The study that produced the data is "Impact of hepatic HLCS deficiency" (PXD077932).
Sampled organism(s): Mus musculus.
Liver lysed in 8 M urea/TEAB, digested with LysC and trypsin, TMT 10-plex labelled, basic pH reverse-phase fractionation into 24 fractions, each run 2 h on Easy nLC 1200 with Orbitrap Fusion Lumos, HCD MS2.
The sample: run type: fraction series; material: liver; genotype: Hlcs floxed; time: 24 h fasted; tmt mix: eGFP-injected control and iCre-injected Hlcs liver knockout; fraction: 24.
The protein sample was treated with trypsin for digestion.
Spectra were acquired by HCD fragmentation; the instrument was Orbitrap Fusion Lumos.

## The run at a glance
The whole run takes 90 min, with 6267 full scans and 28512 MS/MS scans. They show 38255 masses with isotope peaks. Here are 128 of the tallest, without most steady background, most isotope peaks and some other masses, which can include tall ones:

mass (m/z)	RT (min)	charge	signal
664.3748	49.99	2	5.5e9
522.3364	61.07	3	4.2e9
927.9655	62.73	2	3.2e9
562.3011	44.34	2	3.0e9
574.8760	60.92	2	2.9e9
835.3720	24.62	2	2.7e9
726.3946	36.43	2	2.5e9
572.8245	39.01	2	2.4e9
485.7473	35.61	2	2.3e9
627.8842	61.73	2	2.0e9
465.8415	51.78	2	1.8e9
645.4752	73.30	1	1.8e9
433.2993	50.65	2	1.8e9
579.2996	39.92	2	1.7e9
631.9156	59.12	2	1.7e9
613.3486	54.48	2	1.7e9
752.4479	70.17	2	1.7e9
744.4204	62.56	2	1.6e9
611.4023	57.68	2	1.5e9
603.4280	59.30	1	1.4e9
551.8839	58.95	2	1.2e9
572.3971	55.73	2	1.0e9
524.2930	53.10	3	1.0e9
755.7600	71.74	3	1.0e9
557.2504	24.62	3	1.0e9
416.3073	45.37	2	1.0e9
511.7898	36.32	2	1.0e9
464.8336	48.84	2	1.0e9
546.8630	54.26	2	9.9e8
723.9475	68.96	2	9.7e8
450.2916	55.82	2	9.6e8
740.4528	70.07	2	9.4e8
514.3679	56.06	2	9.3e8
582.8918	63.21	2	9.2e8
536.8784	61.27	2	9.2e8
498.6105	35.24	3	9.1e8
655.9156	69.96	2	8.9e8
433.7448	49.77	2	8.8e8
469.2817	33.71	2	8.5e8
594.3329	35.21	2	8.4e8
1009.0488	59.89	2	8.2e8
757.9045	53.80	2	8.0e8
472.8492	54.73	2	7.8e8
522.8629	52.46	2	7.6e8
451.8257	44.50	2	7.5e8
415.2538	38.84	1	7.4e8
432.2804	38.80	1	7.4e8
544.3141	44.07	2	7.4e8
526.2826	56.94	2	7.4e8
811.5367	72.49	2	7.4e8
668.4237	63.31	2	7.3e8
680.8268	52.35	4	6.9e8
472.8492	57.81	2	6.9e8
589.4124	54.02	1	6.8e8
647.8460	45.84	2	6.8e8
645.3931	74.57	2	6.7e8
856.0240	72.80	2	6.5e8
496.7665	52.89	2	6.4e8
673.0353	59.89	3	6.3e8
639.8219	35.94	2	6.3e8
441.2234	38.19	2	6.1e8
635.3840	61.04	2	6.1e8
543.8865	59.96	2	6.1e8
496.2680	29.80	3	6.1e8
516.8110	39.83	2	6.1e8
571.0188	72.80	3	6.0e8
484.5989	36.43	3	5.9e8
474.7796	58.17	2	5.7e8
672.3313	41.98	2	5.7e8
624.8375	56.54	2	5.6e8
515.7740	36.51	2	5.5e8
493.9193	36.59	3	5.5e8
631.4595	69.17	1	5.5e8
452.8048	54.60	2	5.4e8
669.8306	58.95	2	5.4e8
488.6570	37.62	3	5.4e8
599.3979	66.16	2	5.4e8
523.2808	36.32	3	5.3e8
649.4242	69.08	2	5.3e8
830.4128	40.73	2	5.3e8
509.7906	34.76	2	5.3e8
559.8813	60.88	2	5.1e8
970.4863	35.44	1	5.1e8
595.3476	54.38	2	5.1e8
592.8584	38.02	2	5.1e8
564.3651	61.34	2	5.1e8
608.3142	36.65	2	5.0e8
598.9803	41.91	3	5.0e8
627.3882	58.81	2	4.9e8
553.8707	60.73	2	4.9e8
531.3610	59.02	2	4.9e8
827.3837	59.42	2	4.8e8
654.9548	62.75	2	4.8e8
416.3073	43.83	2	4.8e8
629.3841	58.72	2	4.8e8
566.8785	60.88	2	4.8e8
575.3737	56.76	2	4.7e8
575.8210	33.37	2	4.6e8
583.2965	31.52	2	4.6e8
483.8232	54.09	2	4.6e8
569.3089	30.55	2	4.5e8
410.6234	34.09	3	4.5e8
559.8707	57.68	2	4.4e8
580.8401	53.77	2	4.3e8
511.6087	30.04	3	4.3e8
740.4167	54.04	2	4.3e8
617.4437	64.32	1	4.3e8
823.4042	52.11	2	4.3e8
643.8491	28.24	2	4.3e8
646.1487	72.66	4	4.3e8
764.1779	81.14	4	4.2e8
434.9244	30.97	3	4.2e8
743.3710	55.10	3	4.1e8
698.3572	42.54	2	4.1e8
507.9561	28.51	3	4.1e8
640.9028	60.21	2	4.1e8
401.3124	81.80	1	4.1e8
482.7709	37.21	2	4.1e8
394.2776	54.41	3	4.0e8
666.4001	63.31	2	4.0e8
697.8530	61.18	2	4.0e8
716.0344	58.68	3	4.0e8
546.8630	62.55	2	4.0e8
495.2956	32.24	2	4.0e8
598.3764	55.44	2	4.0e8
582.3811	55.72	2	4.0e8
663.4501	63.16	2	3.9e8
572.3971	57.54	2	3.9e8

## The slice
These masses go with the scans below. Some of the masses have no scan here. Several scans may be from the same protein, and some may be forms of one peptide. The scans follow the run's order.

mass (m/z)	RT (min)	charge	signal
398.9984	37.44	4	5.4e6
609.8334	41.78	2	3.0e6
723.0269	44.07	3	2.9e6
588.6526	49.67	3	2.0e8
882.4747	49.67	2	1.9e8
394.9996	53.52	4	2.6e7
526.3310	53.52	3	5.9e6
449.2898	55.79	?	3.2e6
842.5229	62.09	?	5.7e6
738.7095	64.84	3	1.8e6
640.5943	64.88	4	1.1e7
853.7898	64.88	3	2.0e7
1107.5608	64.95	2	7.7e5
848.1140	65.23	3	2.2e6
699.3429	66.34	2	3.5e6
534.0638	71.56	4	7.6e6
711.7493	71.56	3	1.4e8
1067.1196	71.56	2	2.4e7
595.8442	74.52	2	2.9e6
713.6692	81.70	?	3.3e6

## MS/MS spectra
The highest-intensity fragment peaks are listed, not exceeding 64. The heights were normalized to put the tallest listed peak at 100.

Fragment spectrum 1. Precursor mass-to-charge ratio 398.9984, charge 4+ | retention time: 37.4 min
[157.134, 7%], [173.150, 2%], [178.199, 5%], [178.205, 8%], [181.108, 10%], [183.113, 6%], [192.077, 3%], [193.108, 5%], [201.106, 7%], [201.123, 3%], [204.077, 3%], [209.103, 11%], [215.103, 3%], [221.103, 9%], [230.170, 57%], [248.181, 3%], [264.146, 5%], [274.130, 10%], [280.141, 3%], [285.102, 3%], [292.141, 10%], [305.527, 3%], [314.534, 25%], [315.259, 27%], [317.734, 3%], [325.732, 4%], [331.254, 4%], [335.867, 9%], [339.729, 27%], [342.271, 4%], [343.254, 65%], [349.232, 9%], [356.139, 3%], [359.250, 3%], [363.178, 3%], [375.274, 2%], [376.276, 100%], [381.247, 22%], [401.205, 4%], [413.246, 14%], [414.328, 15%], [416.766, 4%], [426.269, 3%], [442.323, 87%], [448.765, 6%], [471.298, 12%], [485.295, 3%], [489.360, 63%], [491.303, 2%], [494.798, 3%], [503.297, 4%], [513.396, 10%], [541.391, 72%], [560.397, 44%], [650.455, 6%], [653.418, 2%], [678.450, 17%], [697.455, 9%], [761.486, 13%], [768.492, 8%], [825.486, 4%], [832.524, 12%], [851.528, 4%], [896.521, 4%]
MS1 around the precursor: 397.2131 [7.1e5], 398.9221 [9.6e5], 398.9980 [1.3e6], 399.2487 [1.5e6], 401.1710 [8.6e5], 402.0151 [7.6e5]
Matched peaks:
* 181.108 = int(AH-CO)
* 209.103 = int(AH)
* 230.170 = intact tag
* 280.141 = int(AHA)
* 285.102 = int(HM[Oxidation])
* 315.259 = a_1
* 339.729 = b_4 2+
* 343.254 = b_1
* 349.232 = y_4 2+
* 356.139 = int(HM[Oxidation]A)
* 359.250 = y_1-NH3
* 376.276 = y_1
* 413.246 = b_5 2+
* 414.328 = a_2
* 442.323 = b_2
* 448.765 = b_6 2+
* 489.360 = y_2
* 513.396 = a_3
* 541.391 = b_3
* 560.397 = y_3
* 650.455 = a_4
* 678.450 = b_4
* 697.455 = y_4
* 761.486 = b_5-CH4SO
* 768.492 = y_5
* 825.486 = b_5
* 832.524 = b_6-CH4SO
* 851.528 = y_6-CH4SO
* 896.521 = b_6
Proposed peptide: [TMT6plex]-IVVHM[Oxidation]AHALK[TMT6plex]
Confidence in the match: 99%
Source protein: Acetyl-CoA acetyltransferase, mitochondrial (Acat1, Q8QZT1)

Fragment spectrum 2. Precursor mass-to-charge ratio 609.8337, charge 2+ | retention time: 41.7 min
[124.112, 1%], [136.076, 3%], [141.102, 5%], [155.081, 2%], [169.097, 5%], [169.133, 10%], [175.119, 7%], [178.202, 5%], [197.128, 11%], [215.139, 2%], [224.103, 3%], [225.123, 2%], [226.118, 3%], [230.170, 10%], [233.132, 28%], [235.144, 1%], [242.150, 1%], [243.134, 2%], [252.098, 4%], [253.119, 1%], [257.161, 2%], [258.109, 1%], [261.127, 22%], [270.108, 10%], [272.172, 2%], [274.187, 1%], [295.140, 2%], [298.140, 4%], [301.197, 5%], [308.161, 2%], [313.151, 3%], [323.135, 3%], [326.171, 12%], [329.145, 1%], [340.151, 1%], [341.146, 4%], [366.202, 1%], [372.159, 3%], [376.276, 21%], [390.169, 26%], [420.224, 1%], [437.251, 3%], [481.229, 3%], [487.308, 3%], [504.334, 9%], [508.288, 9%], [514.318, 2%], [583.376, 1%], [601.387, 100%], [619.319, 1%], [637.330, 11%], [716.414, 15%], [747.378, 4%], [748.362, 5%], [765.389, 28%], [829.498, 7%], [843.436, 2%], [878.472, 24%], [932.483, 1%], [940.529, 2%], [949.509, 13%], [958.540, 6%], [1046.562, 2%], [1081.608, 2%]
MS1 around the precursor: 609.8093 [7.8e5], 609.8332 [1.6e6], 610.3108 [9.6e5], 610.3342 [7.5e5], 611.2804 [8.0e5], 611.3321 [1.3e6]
Matched peaks:
* 197.128 = b_2-CH4SO
* 215.139 = int(LE-CO)
* 225.123 = int(LE-H2O)
* 226.118 = int(PQ)
* 230.170 = intact tag
* 233.132 = a_2
* 243.134 = int(LE)
* 261.127 = b_2
* 326.171 = b_3-CH4SO
* 341.146 = int(DPQ)
* 372.159 = b_3-H2O
* 376.276 = y_1
* 390.169 = b_3
* 487.308 = y_2-NH3
* 504.334 = y_2
* 583.376 = y_3-H2O
* 601.387 = y_3
* 716.414 = y_4
* 829.498 = y_5
* 940.529 = y_6-H2O
* 958.540 = y_6
Proposed peptide: M[Oxidation]LEIDPQK[TMT6plex]
Confidence in the match: 99%
Source protein: Acetyl-CoA acetyltransferase, mitochondrial (Acat1, Q8QZT1)

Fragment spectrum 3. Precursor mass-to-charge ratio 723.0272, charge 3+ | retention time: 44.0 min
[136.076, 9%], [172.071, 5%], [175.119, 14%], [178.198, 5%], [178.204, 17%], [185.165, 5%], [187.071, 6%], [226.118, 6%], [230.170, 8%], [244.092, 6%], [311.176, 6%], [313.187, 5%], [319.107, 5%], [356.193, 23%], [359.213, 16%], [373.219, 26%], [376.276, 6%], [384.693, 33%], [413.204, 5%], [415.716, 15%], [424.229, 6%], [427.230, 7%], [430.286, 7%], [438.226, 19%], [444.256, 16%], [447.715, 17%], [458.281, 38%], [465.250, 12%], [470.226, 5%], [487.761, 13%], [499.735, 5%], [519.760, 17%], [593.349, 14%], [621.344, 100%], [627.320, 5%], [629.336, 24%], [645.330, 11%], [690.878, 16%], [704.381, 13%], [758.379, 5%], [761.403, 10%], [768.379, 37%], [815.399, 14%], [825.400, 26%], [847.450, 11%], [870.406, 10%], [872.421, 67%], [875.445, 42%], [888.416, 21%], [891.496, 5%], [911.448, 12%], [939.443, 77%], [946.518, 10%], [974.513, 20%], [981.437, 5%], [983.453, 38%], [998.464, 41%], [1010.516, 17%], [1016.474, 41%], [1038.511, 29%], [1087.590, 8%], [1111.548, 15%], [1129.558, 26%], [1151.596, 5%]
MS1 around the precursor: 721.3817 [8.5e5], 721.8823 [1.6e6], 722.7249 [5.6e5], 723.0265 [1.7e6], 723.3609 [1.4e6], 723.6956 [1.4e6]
Matched peaks: nothing assigned
Proposed peptide: unassigned

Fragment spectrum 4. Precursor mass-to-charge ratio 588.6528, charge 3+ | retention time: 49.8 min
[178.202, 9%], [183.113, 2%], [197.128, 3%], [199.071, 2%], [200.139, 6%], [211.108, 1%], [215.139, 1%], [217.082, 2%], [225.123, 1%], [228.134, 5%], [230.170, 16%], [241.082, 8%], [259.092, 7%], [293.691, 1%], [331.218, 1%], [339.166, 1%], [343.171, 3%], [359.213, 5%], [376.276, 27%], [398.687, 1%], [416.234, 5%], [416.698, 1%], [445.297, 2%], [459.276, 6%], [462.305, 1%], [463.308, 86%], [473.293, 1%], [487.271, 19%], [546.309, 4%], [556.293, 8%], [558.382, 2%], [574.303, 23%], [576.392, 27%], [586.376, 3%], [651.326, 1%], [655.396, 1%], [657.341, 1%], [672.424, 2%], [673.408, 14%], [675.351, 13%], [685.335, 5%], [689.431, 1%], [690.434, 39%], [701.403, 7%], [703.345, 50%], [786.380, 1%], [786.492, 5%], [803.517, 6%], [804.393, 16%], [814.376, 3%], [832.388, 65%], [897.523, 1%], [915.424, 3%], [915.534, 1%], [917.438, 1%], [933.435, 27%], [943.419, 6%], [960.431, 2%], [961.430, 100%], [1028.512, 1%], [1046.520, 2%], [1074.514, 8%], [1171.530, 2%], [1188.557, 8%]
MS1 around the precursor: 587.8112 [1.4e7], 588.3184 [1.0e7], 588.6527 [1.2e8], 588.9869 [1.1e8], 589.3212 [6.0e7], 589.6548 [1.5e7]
Matched peaks:
* 199.071 = int(SE-H2O)
* 200.139 = int(IN-CO)
* 217.082 = int(SE)
* 228.134 = int(IN)
* 230.170 = intact tag
* 241.082 = int(EE-H2O)
* 259.092 = int(EE)
* 331.218 = a_1
* 359.213 = b_1
* 376.276 = y_1
* 416.234 = b_2
* 445.297 = y_2-H2O
* 459.276 = a_3
* 463.308 = y_2
* 487.271 = b_3
* 546.309 = a_4
* 556.293 = b_4-H2O
* 558.382 = y_3-H2O
* 574.303 = b_4
* 576.392 = y_3
* 672.424 = y_4-H2O
* 673.408 = y_4-NH3
* 675.351 = a_5
* 685.335 = b_5-H2O
* 690.434 = y_4
* 703.345 = b_5
* 786.492 = y_5-NH3
* 803.517 = y_5
* 804.393 = a_6
* 814.376 = b_6-H2O
* 832.388 = b_6
* 915.534 = y_6-NH3
* 933.435 = a_7
* 943.419 = b_7-H2O
* 961.430 = b_7
* 1046.520 = a_8
* 1074.514 = b_8
* 1171.530 = b_9-NH3
* 1188.557 = b_9
Proposed peptide: [TMT6plex]-EGASEEEINLSK[TMT6plex]
Confidence in the match: 99%
Source protein: Carboxylesterase 1F (Ces1f, Q91WU0) (or a close relative)

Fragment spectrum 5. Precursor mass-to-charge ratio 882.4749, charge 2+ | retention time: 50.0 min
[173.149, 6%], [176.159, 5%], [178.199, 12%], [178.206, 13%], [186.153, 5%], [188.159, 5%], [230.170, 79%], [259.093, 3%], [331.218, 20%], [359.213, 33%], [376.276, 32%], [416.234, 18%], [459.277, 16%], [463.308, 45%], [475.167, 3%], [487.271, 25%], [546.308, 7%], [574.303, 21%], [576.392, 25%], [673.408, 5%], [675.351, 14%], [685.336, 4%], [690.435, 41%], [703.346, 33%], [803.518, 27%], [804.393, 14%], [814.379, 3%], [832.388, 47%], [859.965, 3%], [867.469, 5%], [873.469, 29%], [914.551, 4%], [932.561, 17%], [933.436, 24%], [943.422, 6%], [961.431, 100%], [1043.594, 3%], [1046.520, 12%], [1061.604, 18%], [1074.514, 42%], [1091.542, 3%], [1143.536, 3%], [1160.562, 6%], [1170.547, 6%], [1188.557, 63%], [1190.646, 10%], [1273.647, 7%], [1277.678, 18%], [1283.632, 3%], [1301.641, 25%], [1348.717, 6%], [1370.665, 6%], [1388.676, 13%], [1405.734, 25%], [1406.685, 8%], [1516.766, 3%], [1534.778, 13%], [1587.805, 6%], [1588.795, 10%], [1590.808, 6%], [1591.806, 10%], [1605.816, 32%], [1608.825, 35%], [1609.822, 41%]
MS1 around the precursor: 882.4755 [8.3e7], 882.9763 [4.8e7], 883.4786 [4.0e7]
Same neutral mass as scan 4, at another charge and at about the same time. The peaks in common include that scan's b_7, b_8, b_9, y_1, y_2, y_3, y_4 and y_5.
Matched peaks:
* 230.170 = intact tag
* 259.093 = int(EE)
* 331.218 = a_1
* 359.213 = b_1
* 376.276 = y_1
* 416.234 = b_2
* 459.277 = a_3
* 463.308 = y_2
* 475.167 = int(SEEE)
* 487.271 = b_3
* 546.308 = a_4
* 574.303 = b_4
* 576.392 = y_3
* 673.408 = y_4-NH3
* 675.351 = a_5
* 685.336 = b_5-H2O
* 690.435 = y_4
* 703.346 = b_5
* 803.518 = y_5
* 804.393 = a_6
* 814.379 = b_6-H2O
* 832.388 = b_6
* 873.469 = prec-H2O 2+
* 914.551 = y_6-H2O
* 932.561 = y_6
* 933.436 = a_7
* 943.422 = b_7-H2O
* 961.431 = b_7
* 1043.594 = y_7-H2O
* 1046.520 = a_8
* 1061.604 = y_7
* 1074.514 = b_8
* 1160.562 = a_9
* 1170.547 = b_9-H2O
* 1188.557 = b_9
* 1190.646 = y_8
* 1273.647 = a_10
* 1277.678 = y_9
* 1283.632 = b_10-H2O
* 1301.641 = b_10
* 1348.717 = y_10
* 1370.665 = b_11-H2O
* 1388.676 = b_11
* 1405.734 = y_11
Proposed peptide: [TMT6plex]-EGASEEEINLSK[TMT6plex]
Confidence in the match: 99%
Source protein: Carboxylesterase 1F (Ces1f, Q91WU0) (or a close relative)

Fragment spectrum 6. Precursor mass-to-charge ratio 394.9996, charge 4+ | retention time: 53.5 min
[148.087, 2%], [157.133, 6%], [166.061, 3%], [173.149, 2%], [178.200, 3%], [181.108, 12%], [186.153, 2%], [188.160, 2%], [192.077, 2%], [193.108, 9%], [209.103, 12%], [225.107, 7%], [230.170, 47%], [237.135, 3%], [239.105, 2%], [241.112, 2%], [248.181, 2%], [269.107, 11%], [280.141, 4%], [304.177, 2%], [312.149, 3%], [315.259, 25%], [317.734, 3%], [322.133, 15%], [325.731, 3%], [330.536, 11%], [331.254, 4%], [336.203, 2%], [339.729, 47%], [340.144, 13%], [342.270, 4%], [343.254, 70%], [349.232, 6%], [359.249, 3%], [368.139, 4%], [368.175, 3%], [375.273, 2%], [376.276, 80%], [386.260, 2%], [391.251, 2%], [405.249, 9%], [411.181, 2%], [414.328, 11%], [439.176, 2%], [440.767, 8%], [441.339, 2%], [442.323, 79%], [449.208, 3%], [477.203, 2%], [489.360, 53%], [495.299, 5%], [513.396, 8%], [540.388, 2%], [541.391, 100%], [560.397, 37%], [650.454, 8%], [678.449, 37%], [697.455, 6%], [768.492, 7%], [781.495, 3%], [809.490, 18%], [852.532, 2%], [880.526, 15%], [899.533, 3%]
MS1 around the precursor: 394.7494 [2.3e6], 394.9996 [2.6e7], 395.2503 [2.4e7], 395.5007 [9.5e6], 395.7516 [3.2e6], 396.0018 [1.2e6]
Relative to scan 1, the neutral mass is about 16.00 Da lighter. Recurring here: scan 1's b_4, b_4 2+, y_1, y_2, y_3, y_4, y_4 2+ and y_5. Shifted by that mass, divided by the ion's charge: scan 1's b_5 to 809.490, b_5 2+ to 405.249, b_6 to 880.526, b_6 2+ to 440.767.
Matched peaks:
* 181.108 = int(AH-CO)
* 209.103 = int(AH)
* 230.170 = intact tag
* 237.135 = int(VH)
* 241.112 = int(HM-CO)
* 269.107 = int(HM)
* 280.141 = int(AHA)
* 315.259 = a_1
* 336.203 = int(VVH)
* 339.729 = b_4 2+
* 340.144 = int(HMA)
* 343.254 = b_1
* 349.232 = y_4 2+
* 359.249 = y_1-NH3
* 368.175 = int(VHM)
* 376.276 = y_1
* 405.249 = b_5 2+
* 411.181 = int(MAHA)
* 414.328 = a_2
* 440.767 = b_6 2+
* 442.323 = b_2
* 477.203 = int(HMAH)
* 489.360 = y_2
* 513.396 = a_3
* 541.391 = b_3
* 560.397 = y_3
* 650.454 = a_4
* 678.449 = b_4
* 697.455 = y_4
* 768.492 = y_5
* 781.495 = a_5
* 809.490 = b_5
* 852.532 = a_6
* 880.526 = b_6
* 899.533 = y_6
Proposed peptide: [TMT6plex]-IVVHMAHALK[TMT6plex]
Confidence in the match: 99%
Source protein: Acetyl-CoA acetyltransferase, mitochondrial (Acat1, Q8QZT1)

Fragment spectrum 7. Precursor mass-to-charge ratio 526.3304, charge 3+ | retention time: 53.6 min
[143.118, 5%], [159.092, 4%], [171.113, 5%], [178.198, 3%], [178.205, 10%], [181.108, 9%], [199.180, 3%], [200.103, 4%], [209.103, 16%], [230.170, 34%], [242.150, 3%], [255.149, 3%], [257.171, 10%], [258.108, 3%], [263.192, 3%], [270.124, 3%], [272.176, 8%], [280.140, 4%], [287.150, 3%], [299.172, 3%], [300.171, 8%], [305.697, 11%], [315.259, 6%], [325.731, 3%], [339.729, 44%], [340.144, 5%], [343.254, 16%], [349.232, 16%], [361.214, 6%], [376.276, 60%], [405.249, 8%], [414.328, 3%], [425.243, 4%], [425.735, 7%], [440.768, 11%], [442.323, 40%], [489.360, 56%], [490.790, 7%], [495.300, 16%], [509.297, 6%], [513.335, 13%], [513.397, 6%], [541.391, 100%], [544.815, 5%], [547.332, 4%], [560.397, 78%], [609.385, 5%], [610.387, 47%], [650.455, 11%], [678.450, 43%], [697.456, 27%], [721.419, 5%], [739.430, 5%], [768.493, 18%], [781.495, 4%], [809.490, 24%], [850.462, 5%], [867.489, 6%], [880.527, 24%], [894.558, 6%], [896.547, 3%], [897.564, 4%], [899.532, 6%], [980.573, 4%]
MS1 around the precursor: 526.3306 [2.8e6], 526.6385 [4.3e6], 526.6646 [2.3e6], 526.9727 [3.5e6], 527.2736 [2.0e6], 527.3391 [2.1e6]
Same neutral mass as scan 6, in a different charge state and at about the same time. The peaks in common include scan 6's b_6 2+, y_1, y_2, y_3, y_4, y_4 2+, y_5 and y_6.
Matched peaks:
* 181.108 = int(AH-CO)
* 209.103 = int(AH)
* 230.170 = intact tag
* 280.140 = int(AHA)
* 315.259 = a_1
* 339.729 = b_4 2+
* 340.144 = int(HMA)
* 343.254 = b_1
* 349.232 = y_4 2+
* 376.276 = y_1
* 405.249 = b_5 2+
* 414.328 = a_2
* 440.768 = b_6 2+
* 442.323 = b_2
* 489.360 = y_2
* 509.297 = b_7 2+
* 513.397 = a_3
* 541.391 = b_3
* 544.815 = b_8 2+
* 560.397 = y_3
* 650.455 = a_4
* 678.450 = b_4
* 697.456 = y_4
* 768.493 = y_5
* 781.495 = a_5
* 809.490 = b_5
* 880.527 = b_6
* 899.532 = y_6
Proposed peptide: [TMT6plex]-IVVHMAHALK[TMT6plex]
Confidence in the match: 99%
Source protein: Acetyl-CoA acetyltransferase, mitochondrial (Acat1, Q8QZT1)

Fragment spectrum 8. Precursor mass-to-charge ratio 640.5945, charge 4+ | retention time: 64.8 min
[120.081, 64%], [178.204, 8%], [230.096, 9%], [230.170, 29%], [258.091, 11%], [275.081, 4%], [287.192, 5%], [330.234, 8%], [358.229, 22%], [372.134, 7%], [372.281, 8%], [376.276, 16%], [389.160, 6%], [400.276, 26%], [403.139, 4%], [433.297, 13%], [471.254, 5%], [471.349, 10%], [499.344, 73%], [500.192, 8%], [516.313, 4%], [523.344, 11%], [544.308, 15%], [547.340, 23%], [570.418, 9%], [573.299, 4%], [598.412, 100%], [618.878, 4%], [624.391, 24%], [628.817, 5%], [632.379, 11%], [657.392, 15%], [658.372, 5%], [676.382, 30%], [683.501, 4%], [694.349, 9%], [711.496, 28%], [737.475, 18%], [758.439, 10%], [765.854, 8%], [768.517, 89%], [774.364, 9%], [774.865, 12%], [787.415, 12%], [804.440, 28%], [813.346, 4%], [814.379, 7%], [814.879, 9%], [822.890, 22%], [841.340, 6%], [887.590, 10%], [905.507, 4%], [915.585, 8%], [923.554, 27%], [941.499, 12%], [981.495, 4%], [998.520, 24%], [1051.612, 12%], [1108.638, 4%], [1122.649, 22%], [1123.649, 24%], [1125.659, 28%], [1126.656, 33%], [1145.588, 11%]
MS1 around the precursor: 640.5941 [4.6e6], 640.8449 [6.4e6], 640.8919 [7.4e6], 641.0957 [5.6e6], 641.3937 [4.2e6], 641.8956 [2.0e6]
Matched peaks:
* 120.081 = Imm-F
* 230.096 = int(PC[Carbamidomethyl]-CO)
* 230.170 = intact tag
* 258.091 = int(PC[Carbamidomethyl])
* 275.081 = int(C[Carbamidomethyl]N)
* 287.192 = b_1
* 372.134 = int(PC[Carbamidomethyl]N)
* 372.281 = a_2
* 376.276 = y_1
* 400.276 = b_2
* 403.139 = int(C[Carbamidomethyl]NQ)
* 433.297 = y_2
* 471.254 = y_6 2+
* 471.349 = a_3
* 499.344 = b_3
* 500.192 = int(PC[Carbamidomethyl]NQ)
* 547.340 = y_3
* 570.418 = a_4
* 573.299 = y_8 2+
* 598.412 = b_4
* 628.817 = y_9-NH3 2+
* 658.372 = y_4-H2O
* 676.382 = y_4
* 683.501 = a_5
* 694.349 = y_10 2+
* 711.496 = b_5
* 765.854 = y_11-NH3 2+
* 768.517 = b_6
* 774.364 = y_11 2+
* 774.865 = y_11 2+ isotope
* 787.415 = y_5-NH3
* 804.440 = y_5
* 814.379 = y_12-NH3 2+
* 814.879 = y_12-NH3 2+ isotope
* 822.890 = y_12 2+
* 887.590 = a_7
* 915.585 = b_7
* 941.499 = y_6
* 998.520 = y_7
* 1145.588 = y_8
Proposed peptide: [TMT6plex]-GLVVLGFPC[Carbamidomethyl]NQFGHQENGK[TMT6plex]
Confidence in the match: 99%
Source protein: Glutathione peroxidase 1 (Gpx1, P11352)

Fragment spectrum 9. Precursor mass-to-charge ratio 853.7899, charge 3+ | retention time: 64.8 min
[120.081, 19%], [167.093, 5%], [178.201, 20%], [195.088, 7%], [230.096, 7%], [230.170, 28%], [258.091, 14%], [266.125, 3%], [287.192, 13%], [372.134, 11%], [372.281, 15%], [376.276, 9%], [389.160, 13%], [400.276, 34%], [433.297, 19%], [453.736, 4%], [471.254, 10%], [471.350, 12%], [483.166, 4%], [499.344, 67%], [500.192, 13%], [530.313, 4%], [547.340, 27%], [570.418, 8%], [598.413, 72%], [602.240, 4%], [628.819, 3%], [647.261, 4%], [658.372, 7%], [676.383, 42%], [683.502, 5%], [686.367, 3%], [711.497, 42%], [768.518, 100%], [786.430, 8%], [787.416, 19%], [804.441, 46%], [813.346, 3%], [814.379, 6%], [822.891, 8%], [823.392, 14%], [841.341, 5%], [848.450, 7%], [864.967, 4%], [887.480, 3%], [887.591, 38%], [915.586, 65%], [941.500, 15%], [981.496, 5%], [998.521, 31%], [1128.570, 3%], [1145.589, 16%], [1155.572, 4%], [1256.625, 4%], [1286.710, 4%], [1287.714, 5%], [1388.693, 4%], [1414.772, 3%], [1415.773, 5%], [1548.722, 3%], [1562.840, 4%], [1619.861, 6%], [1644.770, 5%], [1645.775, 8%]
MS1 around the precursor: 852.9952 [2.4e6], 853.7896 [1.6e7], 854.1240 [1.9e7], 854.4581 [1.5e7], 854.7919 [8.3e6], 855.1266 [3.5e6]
The same neutral mass as scan 8, in a different charge state and at about the same time. Shared peaks include scan 8's y_3, y_4, y_5, y_6, y_6 2+, y_7, y_8 and y_12 2+.
Matched peaks:
* 120.081 = Imm-F
* 167.093 = int(GH-CO)
* 195.088 = int(GH)
* 230.096 = int(PC[Carbamidomethyl]-CO)
* 230.170 = intact tag
* 258.091 = int(PC[Carbamidomethyl])
* 266.125 = int(HQ)
* 287.192 = b_1
* 372.134 = int(PC[Carbamidomethyl]N)
* 372.281 = a_2
* 376.276 = y_1
* 400.276 = b_2
* 433.297 = y_2
* 471.254 = y_6 2+
* 471.350 = a_3
* 499.344 = b_3
* 500.192 = int(PC[Carbamidomethyl]NQ)
* 530.313 = y_3-NH3
* 547.340 = y_3
* 570.418 = a_4
* 598.413 = b_4
* 628.819 = y_9-NH3 2+
* 647.261 = int(PC[Carbamidomethyl]NQF)
* 658.372 = y_4-H2O
* 676.383 = y_4
* 683.502 = a_5
* 711.497 = b_5
* 768.518 = b_6
* 786.430 = y_5-H2O
* 787.416 = y_5-NH3
* 804.441 = y_5
* 814.379 = y_12-NH3 2+
* 822.891 = y_12 2+
* 823.392 = y_12 2+ isotope
* 887.591 = a_7
* 915.586 = b_7
* 941.500 = y_6
* 998.521 = y_7
* 1128.570 = y_8-NH3
* 1145.589 = y_8
* 1256.625 = y_9-NH3
* 1286.710 = b_10
* 1287.714 = b_10 isotope
* 1414.772 = b_11
* 1415.773 = b_11 isotope
* 1644.770 = y_12
* 1645.775 = y_12 isotope
Proposed peptide: [TMT6plex]-GLVVLGFPC[Carbamidomethyl]NQFGHQENGK[TMT6plex]
Confidence in the match: 99%
Source protein: Glutathione peroxidase 1 (Gpx1, P11352)

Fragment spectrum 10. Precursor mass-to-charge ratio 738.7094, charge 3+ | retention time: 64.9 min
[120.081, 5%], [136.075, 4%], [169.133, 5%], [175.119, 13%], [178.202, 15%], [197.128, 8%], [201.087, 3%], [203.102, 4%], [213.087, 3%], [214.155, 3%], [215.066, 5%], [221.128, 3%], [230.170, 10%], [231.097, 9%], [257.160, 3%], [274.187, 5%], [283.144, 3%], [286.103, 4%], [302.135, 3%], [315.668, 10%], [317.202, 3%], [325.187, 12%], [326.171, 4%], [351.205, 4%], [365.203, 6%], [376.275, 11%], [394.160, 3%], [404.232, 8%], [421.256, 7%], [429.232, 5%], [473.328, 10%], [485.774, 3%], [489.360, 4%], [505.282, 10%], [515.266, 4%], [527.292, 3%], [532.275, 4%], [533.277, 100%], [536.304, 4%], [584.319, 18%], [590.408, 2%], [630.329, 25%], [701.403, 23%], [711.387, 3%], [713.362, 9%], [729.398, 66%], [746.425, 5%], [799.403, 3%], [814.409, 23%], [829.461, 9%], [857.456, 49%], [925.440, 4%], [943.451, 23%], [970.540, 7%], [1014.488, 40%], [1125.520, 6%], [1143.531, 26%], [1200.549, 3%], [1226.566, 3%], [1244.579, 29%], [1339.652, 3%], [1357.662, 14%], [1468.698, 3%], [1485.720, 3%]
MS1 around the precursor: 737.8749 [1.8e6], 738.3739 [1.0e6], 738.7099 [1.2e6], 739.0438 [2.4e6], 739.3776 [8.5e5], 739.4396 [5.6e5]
Matched peaks:
* 120.081 = Imm-F
* 136.075 = Imm-Y
* 169.133 = int(PV-CO)
* 175.119 = y_1
* 197.128 = int(PV)
* 201.087 = int(EA)
* 203.102 = int(TE-CO)
* 213.087 = int(TE-H2O)
* 230.170 = intact tag
* 231.097 = int(TE)
* 257.160 = y_2-NH3
* 274.187 = y_2
* 302.135 = int(TEA)
* 317.202 = b_1
* 325.187 = int(PVQ)
* 326.171 = int(EPV)
* 394.160 = int(TEY)
* 404.232 = b_2
* 421.256 = y_3
* 505.282 = a_3
* 515.266 = b_3-H2O
* 533.277 = b_3
* 584.319 = y_4
* 630.329 = b_4
* 701.403 = a_5
* 711.387 = b_5-H2O
* 713.362 = y_5
* 729.398 = b_5
* 814.409 = y_6
* 829.461 = a_6
* 857.456 = b_6
* 925.440 = y_7-H2O
* 943.451 = y_7
* 970.540 = b_7
* 1014.488 = y_8
* 1125.520 = y_9-H2O
* 1143.531 = y_9
* 1226.566 = y_10-H2O
* 1244.579 = y_10
* 1339.652 = y_11-H2O
* 1357.662 = y_11
* 1468.698 = y_12-NH3
* 1485.720 = y_12
Proposed peptide: [TMT6plex]-SSEPVQLTEAETEYFVR
Confidence in the match: 99%
Source protein: Coatomer subunit gamma-2 (Copg2, Q9QXK3)

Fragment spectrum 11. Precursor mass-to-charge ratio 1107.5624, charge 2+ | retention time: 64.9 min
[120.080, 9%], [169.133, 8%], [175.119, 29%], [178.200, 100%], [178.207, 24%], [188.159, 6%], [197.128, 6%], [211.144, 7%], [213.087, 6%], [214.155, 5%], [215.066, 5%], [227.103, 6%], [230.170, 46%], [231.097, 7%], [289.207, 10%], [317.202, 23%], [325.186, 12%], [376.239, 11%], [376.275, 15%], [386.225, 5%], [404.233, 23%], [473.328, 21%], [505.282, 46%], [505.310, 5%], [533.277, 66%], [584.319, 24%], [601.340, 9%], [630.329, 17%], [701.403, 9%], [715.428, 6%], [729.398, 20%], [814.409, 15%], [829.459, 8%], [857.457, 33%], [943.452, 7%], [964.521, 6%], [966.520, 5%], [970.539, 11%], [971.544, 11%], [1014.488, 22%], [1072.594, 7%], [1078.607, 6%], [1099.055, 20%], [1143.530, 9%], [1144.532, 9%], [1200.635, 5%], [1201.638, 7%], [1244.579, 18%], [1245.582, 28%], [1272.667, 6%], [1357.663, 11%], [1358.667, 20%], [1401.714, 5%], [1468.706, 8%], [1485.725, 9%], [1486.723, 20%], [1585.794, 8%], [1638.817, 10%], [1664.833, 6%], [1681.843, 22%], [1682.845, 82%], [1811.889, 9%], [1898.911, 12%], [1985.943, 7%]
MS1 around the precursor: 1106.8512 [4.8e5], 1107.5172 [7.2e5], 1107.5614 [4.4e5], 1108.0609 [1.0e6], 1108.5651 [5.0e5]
Same neutral mass as scan 10, at another charge and at about the same time. The peaks in common include scan 10's y_4, y_6, y_7, y_8, y_9, y_10, y_11 and y_12.
Matched peaks:
* 120.080 = Imm-F
* 169.133 = int(PV-CO)
* 175.119 = y_1
* 197.128 = int(PV)
* 213.087 = int(TE-H2O)
* 227.103 = int(EP)
* 230.170 = intact tag
* 231.097 = int(TE)
* 289.207 = a_1
* 317.202 = b_1
* 325.186 = int(PVQ)
* 376.239 = a_2
* 386.225 = b_2-H2O
* 404.233 = b_2
* 505.282 = a_3
* 533.277 = b_3
* 584.319 = y_4
* 630.329 = b_4
* 701.403 = a_5
* 729.398 = b_5
* 814.409 = y_6
* 829.459 = a_6
* 857.457 = b_6
* 943.452 = y_7
* 970.539 = b_7
* 971.544 = b_7 isotope
* 1014.488 = y_8
* 1099.055 = prec-NH3 2+
* 1143.530 = y_9
* 1144.532 = y_9 isotope
* 1200.635 = b_9
* 1201.638 = b_9 isotope
* 1244.579 = y_10
* 1357.663 = y_11
* 1468.706 = y_12-NH3
* 1485.725 = y_12
* 1681.843 = y_14
Proposed peptide: [TMT6plex]-SSEPVQLTEAETEYFVR
Confidence in the match: 99%
Source protein: Coatomer subunit gamma-2 (Copg2, Q9QXK3)

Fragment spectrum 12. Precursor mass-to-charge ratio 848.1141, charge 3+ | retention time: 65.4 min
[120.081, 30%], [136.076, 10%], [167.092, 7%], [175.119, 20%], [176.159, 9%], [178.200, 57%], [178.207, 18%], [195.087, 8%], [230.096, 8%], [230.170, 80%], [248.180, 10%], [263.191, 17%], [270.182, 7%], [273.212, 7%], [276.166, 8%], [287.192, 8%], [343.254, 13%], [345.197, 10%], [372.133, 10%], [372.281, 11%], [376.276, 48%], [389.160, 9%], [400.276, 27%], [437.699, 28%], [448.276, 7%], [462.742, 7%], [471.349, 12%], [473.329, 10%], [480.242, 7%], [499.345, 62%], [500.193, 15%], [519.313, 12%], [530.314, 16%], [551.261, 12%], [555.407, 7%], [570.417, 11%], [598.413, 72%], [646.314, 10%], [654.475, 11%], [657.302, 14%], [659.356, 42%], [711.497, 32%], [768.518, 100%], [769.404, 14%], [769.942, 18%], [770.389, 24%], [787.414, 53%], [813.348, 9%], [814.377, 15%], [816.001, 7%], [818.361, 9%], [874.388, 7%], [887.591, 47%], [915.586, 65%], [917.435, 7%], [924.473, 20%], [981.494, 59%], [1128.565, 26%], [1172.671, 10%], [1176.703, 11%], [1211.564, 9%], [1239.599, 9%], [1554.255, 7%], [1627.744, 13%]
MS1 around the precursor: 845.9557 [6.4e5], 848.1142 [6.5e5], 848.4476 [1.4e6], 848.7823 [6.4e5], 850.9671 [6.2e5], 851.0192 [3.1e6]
Compared with scan 9, this peptide measures about 17.03 Da lighter. The peaks in common include that scan's b_1, b_2, b_3, b_4, b_5, b_6, b_7 and y_1. Shifted by that mass, divided by the ion's charge: that scan's y_3 to 530.314, y_4 to 659.356, y_5 to 787.414, y_6 to 924.473, y_6 2+ to 462.742.
Matched peaks:
* 120.081 = Imm-F
* 167.092 = int(GH-CO)
* 195.087 = int(GH)
* 230.170 = intact tag
* 270.182 = int(VLG)
* 287.192 = b_1
* 372.133 = int(PC[Carbamidomethyl]N)
* 372.281 = a_2
* 376.276 = y_1
* 400.276 = b_2
* 462.742 = y_6 2+
* 471.349 = a_3
* 499.345 = b_3
* 500.193 = int(PC[Carbamidomethyl]NQ)
* 530.314 = y_3
* 570.417 = a_4
* 598.413 = b_4
* 659.356 = y_4
* 711.497 = b_5
* 768.518 = b_6
* 769.404 = y_5-H2O
* 770.389 = y_5-NH3
* 787.414 = y_5
* 814.377 = y_12 2+
* 887.591 = a_7
* 915.586 = b_7
* 924.473 = y_6
* 981.494 = y_7
* 1128.565 = y_8
* 1172.671 = b_9
* 1239.599 = y_9-NH3
* 1627.744 = y_12
Proposed peptide: [TMT6plex]-GLVVLGFPC[Carbamidomethyl]NQFGHQEN[Ammonia-loss]GK[TMT6plex]
Confidence in the match: 75%
Source protein: Glutathione peroxidase 1 (Gpx1, P11352), if the peptide is right

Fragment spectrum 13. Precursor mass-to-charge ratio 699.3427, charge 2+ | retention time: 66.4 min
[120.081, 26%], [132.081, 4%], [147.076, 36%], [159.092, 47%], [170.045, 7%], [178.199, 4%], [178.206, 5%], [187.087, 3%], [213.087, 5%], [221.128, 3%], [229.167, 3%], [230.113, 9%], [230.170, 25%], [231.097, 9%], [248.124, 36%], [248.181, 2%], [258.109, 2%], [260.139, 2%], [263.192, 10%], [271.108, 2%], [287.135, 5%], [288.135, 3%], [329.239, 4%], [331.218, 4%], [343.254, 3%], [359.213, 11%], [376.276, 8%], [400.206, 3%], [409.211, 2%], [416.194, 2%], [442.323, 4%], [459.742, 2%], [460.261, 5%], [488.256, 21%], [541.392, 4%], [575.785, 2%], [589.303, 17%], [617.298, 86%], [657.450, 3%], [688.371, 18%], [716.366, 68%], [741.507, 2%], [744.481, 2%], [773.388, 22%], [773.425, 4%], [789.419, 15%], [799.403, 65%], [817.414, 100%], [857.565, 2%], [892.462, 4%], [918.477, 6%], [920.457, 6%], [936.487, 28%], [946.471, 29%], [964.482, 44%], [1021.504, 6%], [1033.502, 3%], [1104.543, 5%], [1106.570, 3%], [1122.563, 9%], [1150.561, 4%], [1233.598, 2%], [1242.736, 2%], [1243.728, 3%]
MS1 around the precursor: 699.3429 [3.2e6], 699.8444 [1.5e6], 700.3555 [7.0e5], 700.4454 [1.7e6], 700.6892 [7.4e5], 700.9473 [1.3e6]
Matched peaks:
* 120.081 = Imm-F
* 147.076 = y_1
* 159.092 = Imm-W
* 230.113 = y_2-H2O
* 230.170 = intact tag
* 231.097 = y_2-NH3
* 248.124 = y_2
* 260.139 = int(WT-CO)
* 288.135 = int(WT)
* 331.218 = a_1
* 359.213 = b_1
* 416.194 = y_3-H2O
* 460.261 = a_2
* 488.256 = b_2
* 589.303 = a_3
* 617.298 = b_3
* 688.371 = a_4
* 716.366 = b_4
* 789.419 = a_5
* 799.403 = b_5-H2O
* 817.414 = b_5
* 936.487 = a_6
* 946.471 = b_6-H2O
* 964.482 = b_6
* 1122.563 = a_7
* 1150.561 = b_7
* 1233.598 = b_8-H2O
Proposed peptide: [TMT6plex]-EEEVTFWTQ
Confidence in the match: 99%
Source protein: Carboxylesterase 1F (Ces1f, Q91WU0)

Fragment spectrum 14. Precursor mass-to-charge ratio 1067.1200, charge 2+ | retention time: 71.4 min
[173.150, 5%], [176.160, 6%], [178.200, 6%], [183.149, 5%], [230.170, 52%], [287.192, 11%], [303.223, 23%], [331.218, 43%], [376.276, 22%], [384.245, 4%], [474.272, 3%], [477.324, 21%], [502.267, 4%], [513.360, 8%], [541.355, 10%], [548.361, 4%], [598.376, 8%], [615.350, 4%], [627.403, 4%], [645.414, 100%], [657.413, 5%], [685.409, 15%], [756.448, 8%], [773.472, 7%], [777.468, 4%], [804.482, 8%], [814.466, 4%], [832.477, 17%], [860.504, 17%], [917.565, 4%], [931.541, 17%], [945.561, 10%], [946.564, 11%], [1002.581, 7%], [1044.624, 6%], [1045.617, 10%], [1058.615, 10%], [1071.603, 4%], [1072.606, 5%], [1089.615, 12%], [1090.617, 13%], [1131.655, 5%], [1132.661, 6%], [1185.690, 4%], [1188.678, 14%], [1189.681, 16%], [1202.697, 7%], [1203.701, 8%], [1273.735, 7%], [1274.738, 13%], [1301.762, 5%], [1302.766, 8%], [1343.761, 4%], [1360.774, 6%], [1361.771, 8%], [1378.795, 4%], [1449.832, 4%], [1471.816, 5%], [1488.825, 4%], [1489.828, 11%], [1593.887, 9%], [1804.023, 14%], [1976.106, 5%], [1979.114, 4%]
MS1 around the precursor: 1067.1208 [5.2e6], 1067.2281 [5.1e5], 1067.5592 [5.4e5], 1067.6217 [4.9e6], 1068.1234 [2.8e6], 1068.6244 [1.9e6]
Matched peaks:
* 230.170 = intact tag
* 303.223 = a_1
* 331.218 = b_1
* 376.276 = y_1
* 477.324 = y_2
* 502.267 = int(PIGSF)
* 513.360 = a_3
* 541.355 = b_3
* 548.361 = y_3
* 598.376 = b_4
* 615.350 = int(PIGSFL)
* 627.403 = y_4-H2O
* 645.414 = y_4
* 657.413 = a_5
* 685.409 = b_5
* 756.448 = y_5-NH3
* 773.472 = y_5
* 804.482 = a_6
* 814.466 = b_6-H2O
* 832.477 = b_6
* 860.504 = y_6
* 917.565 = a_7
* 931.541 = y_7
* 945.561 = b_7
* 946.564 = b_7 isotope
* 1002.581 = b_8
* 1044.624 = y_8
* 1058.615 = prec-NH3 2+
* 1071.603 = b_9-H2O
* 1072.606 = b_9-H2O isotope
* 1089.615 = b_9
* 1090.617 = b_9 isotope
* 1131.655 = y_9
* 1132.661 = y_9 isotope
* 1188.678 = y_10
* 1189.681 = y_10 isotope
* 1202.697 = b_10
* 1203.701 = b_10 isotope
* 1273.735 = b_11
* 1301.762 = y_11
* 1360.774 = b_12
* 1361.771 = b_12 isotope
* 1488.825 = b_13
Proposed peptide: [TMT6plex]-TPIGSFLGSLASQPATK[TMT6plex]
Confidence in the match: 99%
Source protein: Acetyl-CoA acetyltransferase, mitochondrial (Acat1, Q8QZT1)

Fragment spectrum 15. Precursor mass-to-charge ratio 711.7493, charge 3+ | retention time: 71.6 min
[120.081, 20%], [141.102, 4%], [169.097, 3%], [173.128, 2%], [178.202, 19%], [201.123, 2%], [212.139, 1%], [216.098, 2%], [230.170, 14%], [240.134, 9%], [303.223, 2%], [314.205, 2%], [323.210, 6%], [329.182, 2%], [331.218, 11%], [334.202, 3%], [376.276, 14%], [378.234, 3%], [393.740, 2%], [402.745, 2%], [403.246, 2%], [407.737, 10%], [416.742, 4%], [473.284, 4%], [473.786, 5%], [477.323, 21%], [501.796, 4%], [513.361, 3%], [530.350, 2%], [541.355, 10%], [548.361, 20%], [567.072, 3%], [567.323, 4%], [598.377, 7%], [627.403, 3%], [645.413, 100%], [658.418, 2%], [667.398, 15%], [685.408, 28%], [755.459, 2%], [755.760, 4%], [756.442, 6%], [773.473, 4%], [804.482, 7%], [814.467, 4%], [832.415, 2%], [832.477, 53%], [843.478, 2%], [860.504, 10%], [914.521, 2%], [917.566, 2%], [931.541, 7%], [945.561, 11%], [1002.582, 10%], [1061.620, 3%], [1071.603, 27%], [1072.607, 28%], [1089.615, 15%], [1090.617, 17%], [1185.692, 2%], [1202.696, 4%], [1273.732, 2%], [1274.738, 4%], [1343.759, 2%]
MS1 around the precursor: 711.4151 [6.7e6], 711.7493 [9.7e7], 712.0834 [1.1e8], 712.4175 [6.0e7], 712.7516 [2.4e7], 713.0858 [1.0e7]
Same neutral mass as scan 14, in a different charge state and at about the same time. Shared peaks include that scan's b_11, y_1, y_2, y_3, y_4, y_5, y_6 and y_7.
Matched peaks:
* 120.081 = Imm-F
* 141.102 = int(PA-CO)
* 169.097 = int(PA)
* 173.128 = int(SL-CO)
* 201.123 = int(SL)
* 216.098 = int(SQ)
* 230.170 = intact tag
* 303.223 = a_1
* 314.205 = y_4-H2O 2+
* 323.210 = y_4 2+
* 329.182 = int(GSLA)
* 331.218 = b_1
* 376.276 = y_1
* 378.234 = y_5-H2O 2+
* 477.323 = y_2
* 513.361 = a_3
* 530.350 = y_3-H2O
* 541.355 = b_3
* 548.361 = y_3
* 598.377 = b_4
* 627.403 = y_4-H2O
* 645.413 = y_4
* 667.398 = b_5-H2O
* 685.408 = b_5
* 755.459 = y_5-H2O
* 756.442 = y_5-NH3
* 773.473 = y_5
* 804.482 = a_6
* 814.467 = b_6-H2O
* 832.477 = b_6
* 843.478 = y_6-NH3
* 860.504 = y_6
* 914.521 = y_7-NH3
* 917.566 = a_7
* 931.541 = y_7
* 945.561 = b_7
* 1002.582 = b_8
* 1061.620 = a_9
* 1071.603 = b_9-H2O
* 1072.607 = b_9-H2O isotope
* 1089.615 = b_9
* 1090.617 = b_9 isotope
* 1202.696 = b_10
* 1273.732 = b_11
Proposed peptide: [TMT6plex]-TPIGSFLGSLASQPATK[TMT6plex]
Confidence in the match: 99%
Source protein: Acetyl-CoA acetyltransferase, mitochondrial (Acat1, Q8QZT1)

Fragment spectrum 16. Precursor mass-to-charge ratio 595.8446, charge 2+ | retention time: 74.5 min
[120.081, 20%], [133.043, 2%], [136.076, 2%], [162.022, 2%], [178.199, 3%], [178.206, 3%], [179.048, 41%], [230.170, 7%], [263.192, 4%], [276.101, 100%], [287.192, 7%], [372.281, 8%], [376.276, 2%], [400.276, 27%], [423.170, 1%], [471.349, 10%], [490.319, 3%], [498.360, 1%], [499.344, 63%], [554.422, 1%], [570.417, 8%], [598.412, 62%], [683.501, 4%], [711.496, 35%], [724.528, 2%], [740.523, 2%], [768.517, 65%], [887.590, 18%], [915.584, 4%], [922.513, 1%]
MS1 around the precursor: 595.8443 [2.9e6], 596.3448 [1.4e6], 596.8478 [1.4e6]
Against scan 9, this peptide measures about 1368.67 Da lighter. Shared peaks include scan 9's b_1, b_2, b_3, b_4, b_5, b_6 and b_7. Moved by the same mass: that scan's y_12 to 276.101 (y_2 here).
Matched peaks:
* 120.081 = Imm-F
* 133.043 = Imm-C(cam)
* 179.048 = y_1
* 230.170 = intact tag
* 276.101 = y_2
* 287.192 = b_1
* 372.281 = a_2
* 400.276 = b_2
* 423.170 = y_3
* 471.349 = a_3
* 499.344 = b_3
* 570.417 = a_4
* 598.412 = b_4
* 683.501 = a_5
* 711.496 = b_5
* 740.523 = a_6
* 768.517 = b_6
* 887.590 = a_7
* 915.584 = b_7
Proposed peptide: [TMT6plex]-GLVVLGFPC[Carbamidomethyl]
Confidence in the match: 99%
Source protein: Glutathione peroxidase 1 (Gpx1, P11352)

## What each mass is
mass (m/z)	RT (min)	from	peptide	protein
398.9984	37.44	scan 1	[TMT6plex]-IVVHM[Oxidation]AHALK[TMT6plex]	Acat1
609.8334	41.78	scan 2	M[Oxidation]LEIDPQK[TMT6plex]	Acat1
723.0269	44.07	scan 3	not assigned	-
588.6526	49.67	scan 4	[TMT6plex]-EGASEEEINLSK[TMT6plex]	Ces1f (or a close relative)
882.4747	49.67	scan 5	[TMT6plex]-EGASEEEINLSK[TMT6plex]	Ces1f (or a close relative)
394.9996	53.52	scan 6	[TMT6plex]-IVVHMAHALK[TMT6plex]	Acat1
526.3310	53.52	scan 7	[TMT6plex]-IVVHMAHALK[TMT6plex]	Acat1
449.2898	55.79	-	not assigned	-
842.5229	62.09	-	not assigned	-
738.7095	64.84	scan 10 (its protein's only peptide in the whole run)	[TMT6plex]-SSEPVQLTEAETEYFVR	Copg2 (rests on one peptide)
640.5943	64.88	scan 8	[TMT6plex]-GLVVLGFPC[Carbamidomethyl]NQFGHQENGK[TMT6plex]	Gpx1
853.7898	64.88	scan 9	[TMT6plex]-GLVVLGFPC[Carbamidomethyl]NQFGHQENGK[TMT6plex]	Gpx1
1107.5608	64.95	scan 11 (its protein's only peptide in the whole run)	[TMT6plex]-SSEPVQLTEAETEYFVR	Copg2 (rests on one peptide)
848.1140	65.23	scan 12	[TMT6plex]-GLVVLGFPC[Carbamidomethyl]NQFGHQEN[Ammonia-loss]GK[TMT6plex] (uncertain)	Gpx1, if the peptide is right
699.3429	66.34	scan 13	[TMT6plex]-EEEVTFWTQ	Ces1f
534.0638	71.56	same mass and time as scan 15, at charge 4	[TMT6plex]-TPIGSFLGSLASQPATK[TMT6plex]	Acat1
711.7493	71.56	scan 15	[TMT6plex]-TPIGSFLGSLASQPATK[TMT6plex]	Acat1
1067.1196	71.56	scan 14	[TMT6plex]-TPIGSFLGSLASQPATK[TMT6plex]	Acat1
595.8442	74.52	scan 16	[TMT6plex]-GLVVLGFPC[Carbamidomethyl]	Gpx1
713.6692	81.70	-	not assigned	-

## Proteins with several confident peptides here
- Scans 1, 2, 6, 7, 14 and 15: 3 peptides of Acetyl-CoA acetyltransferase, mitochondrial (Acat1, Q8QZT1). These scans cover residues 47-63, 363-370 and 391-400 of its 424 residues.
- Scans 4, 5 and 13: 2 peptides of Carboxylesterase 1F (Ces1f, Q91WU0). These scans cover residues 481-492 and 539-547 of its 561 residues. 1 of the peptides could also come from a close relative.
- Scans 8, 9 and 16: 2 peptides of Glutathione peroxidase 1 (Gpx1, P11352). These scans cover residues 68-86 of its 201 residues. Scan 12 may belong here too.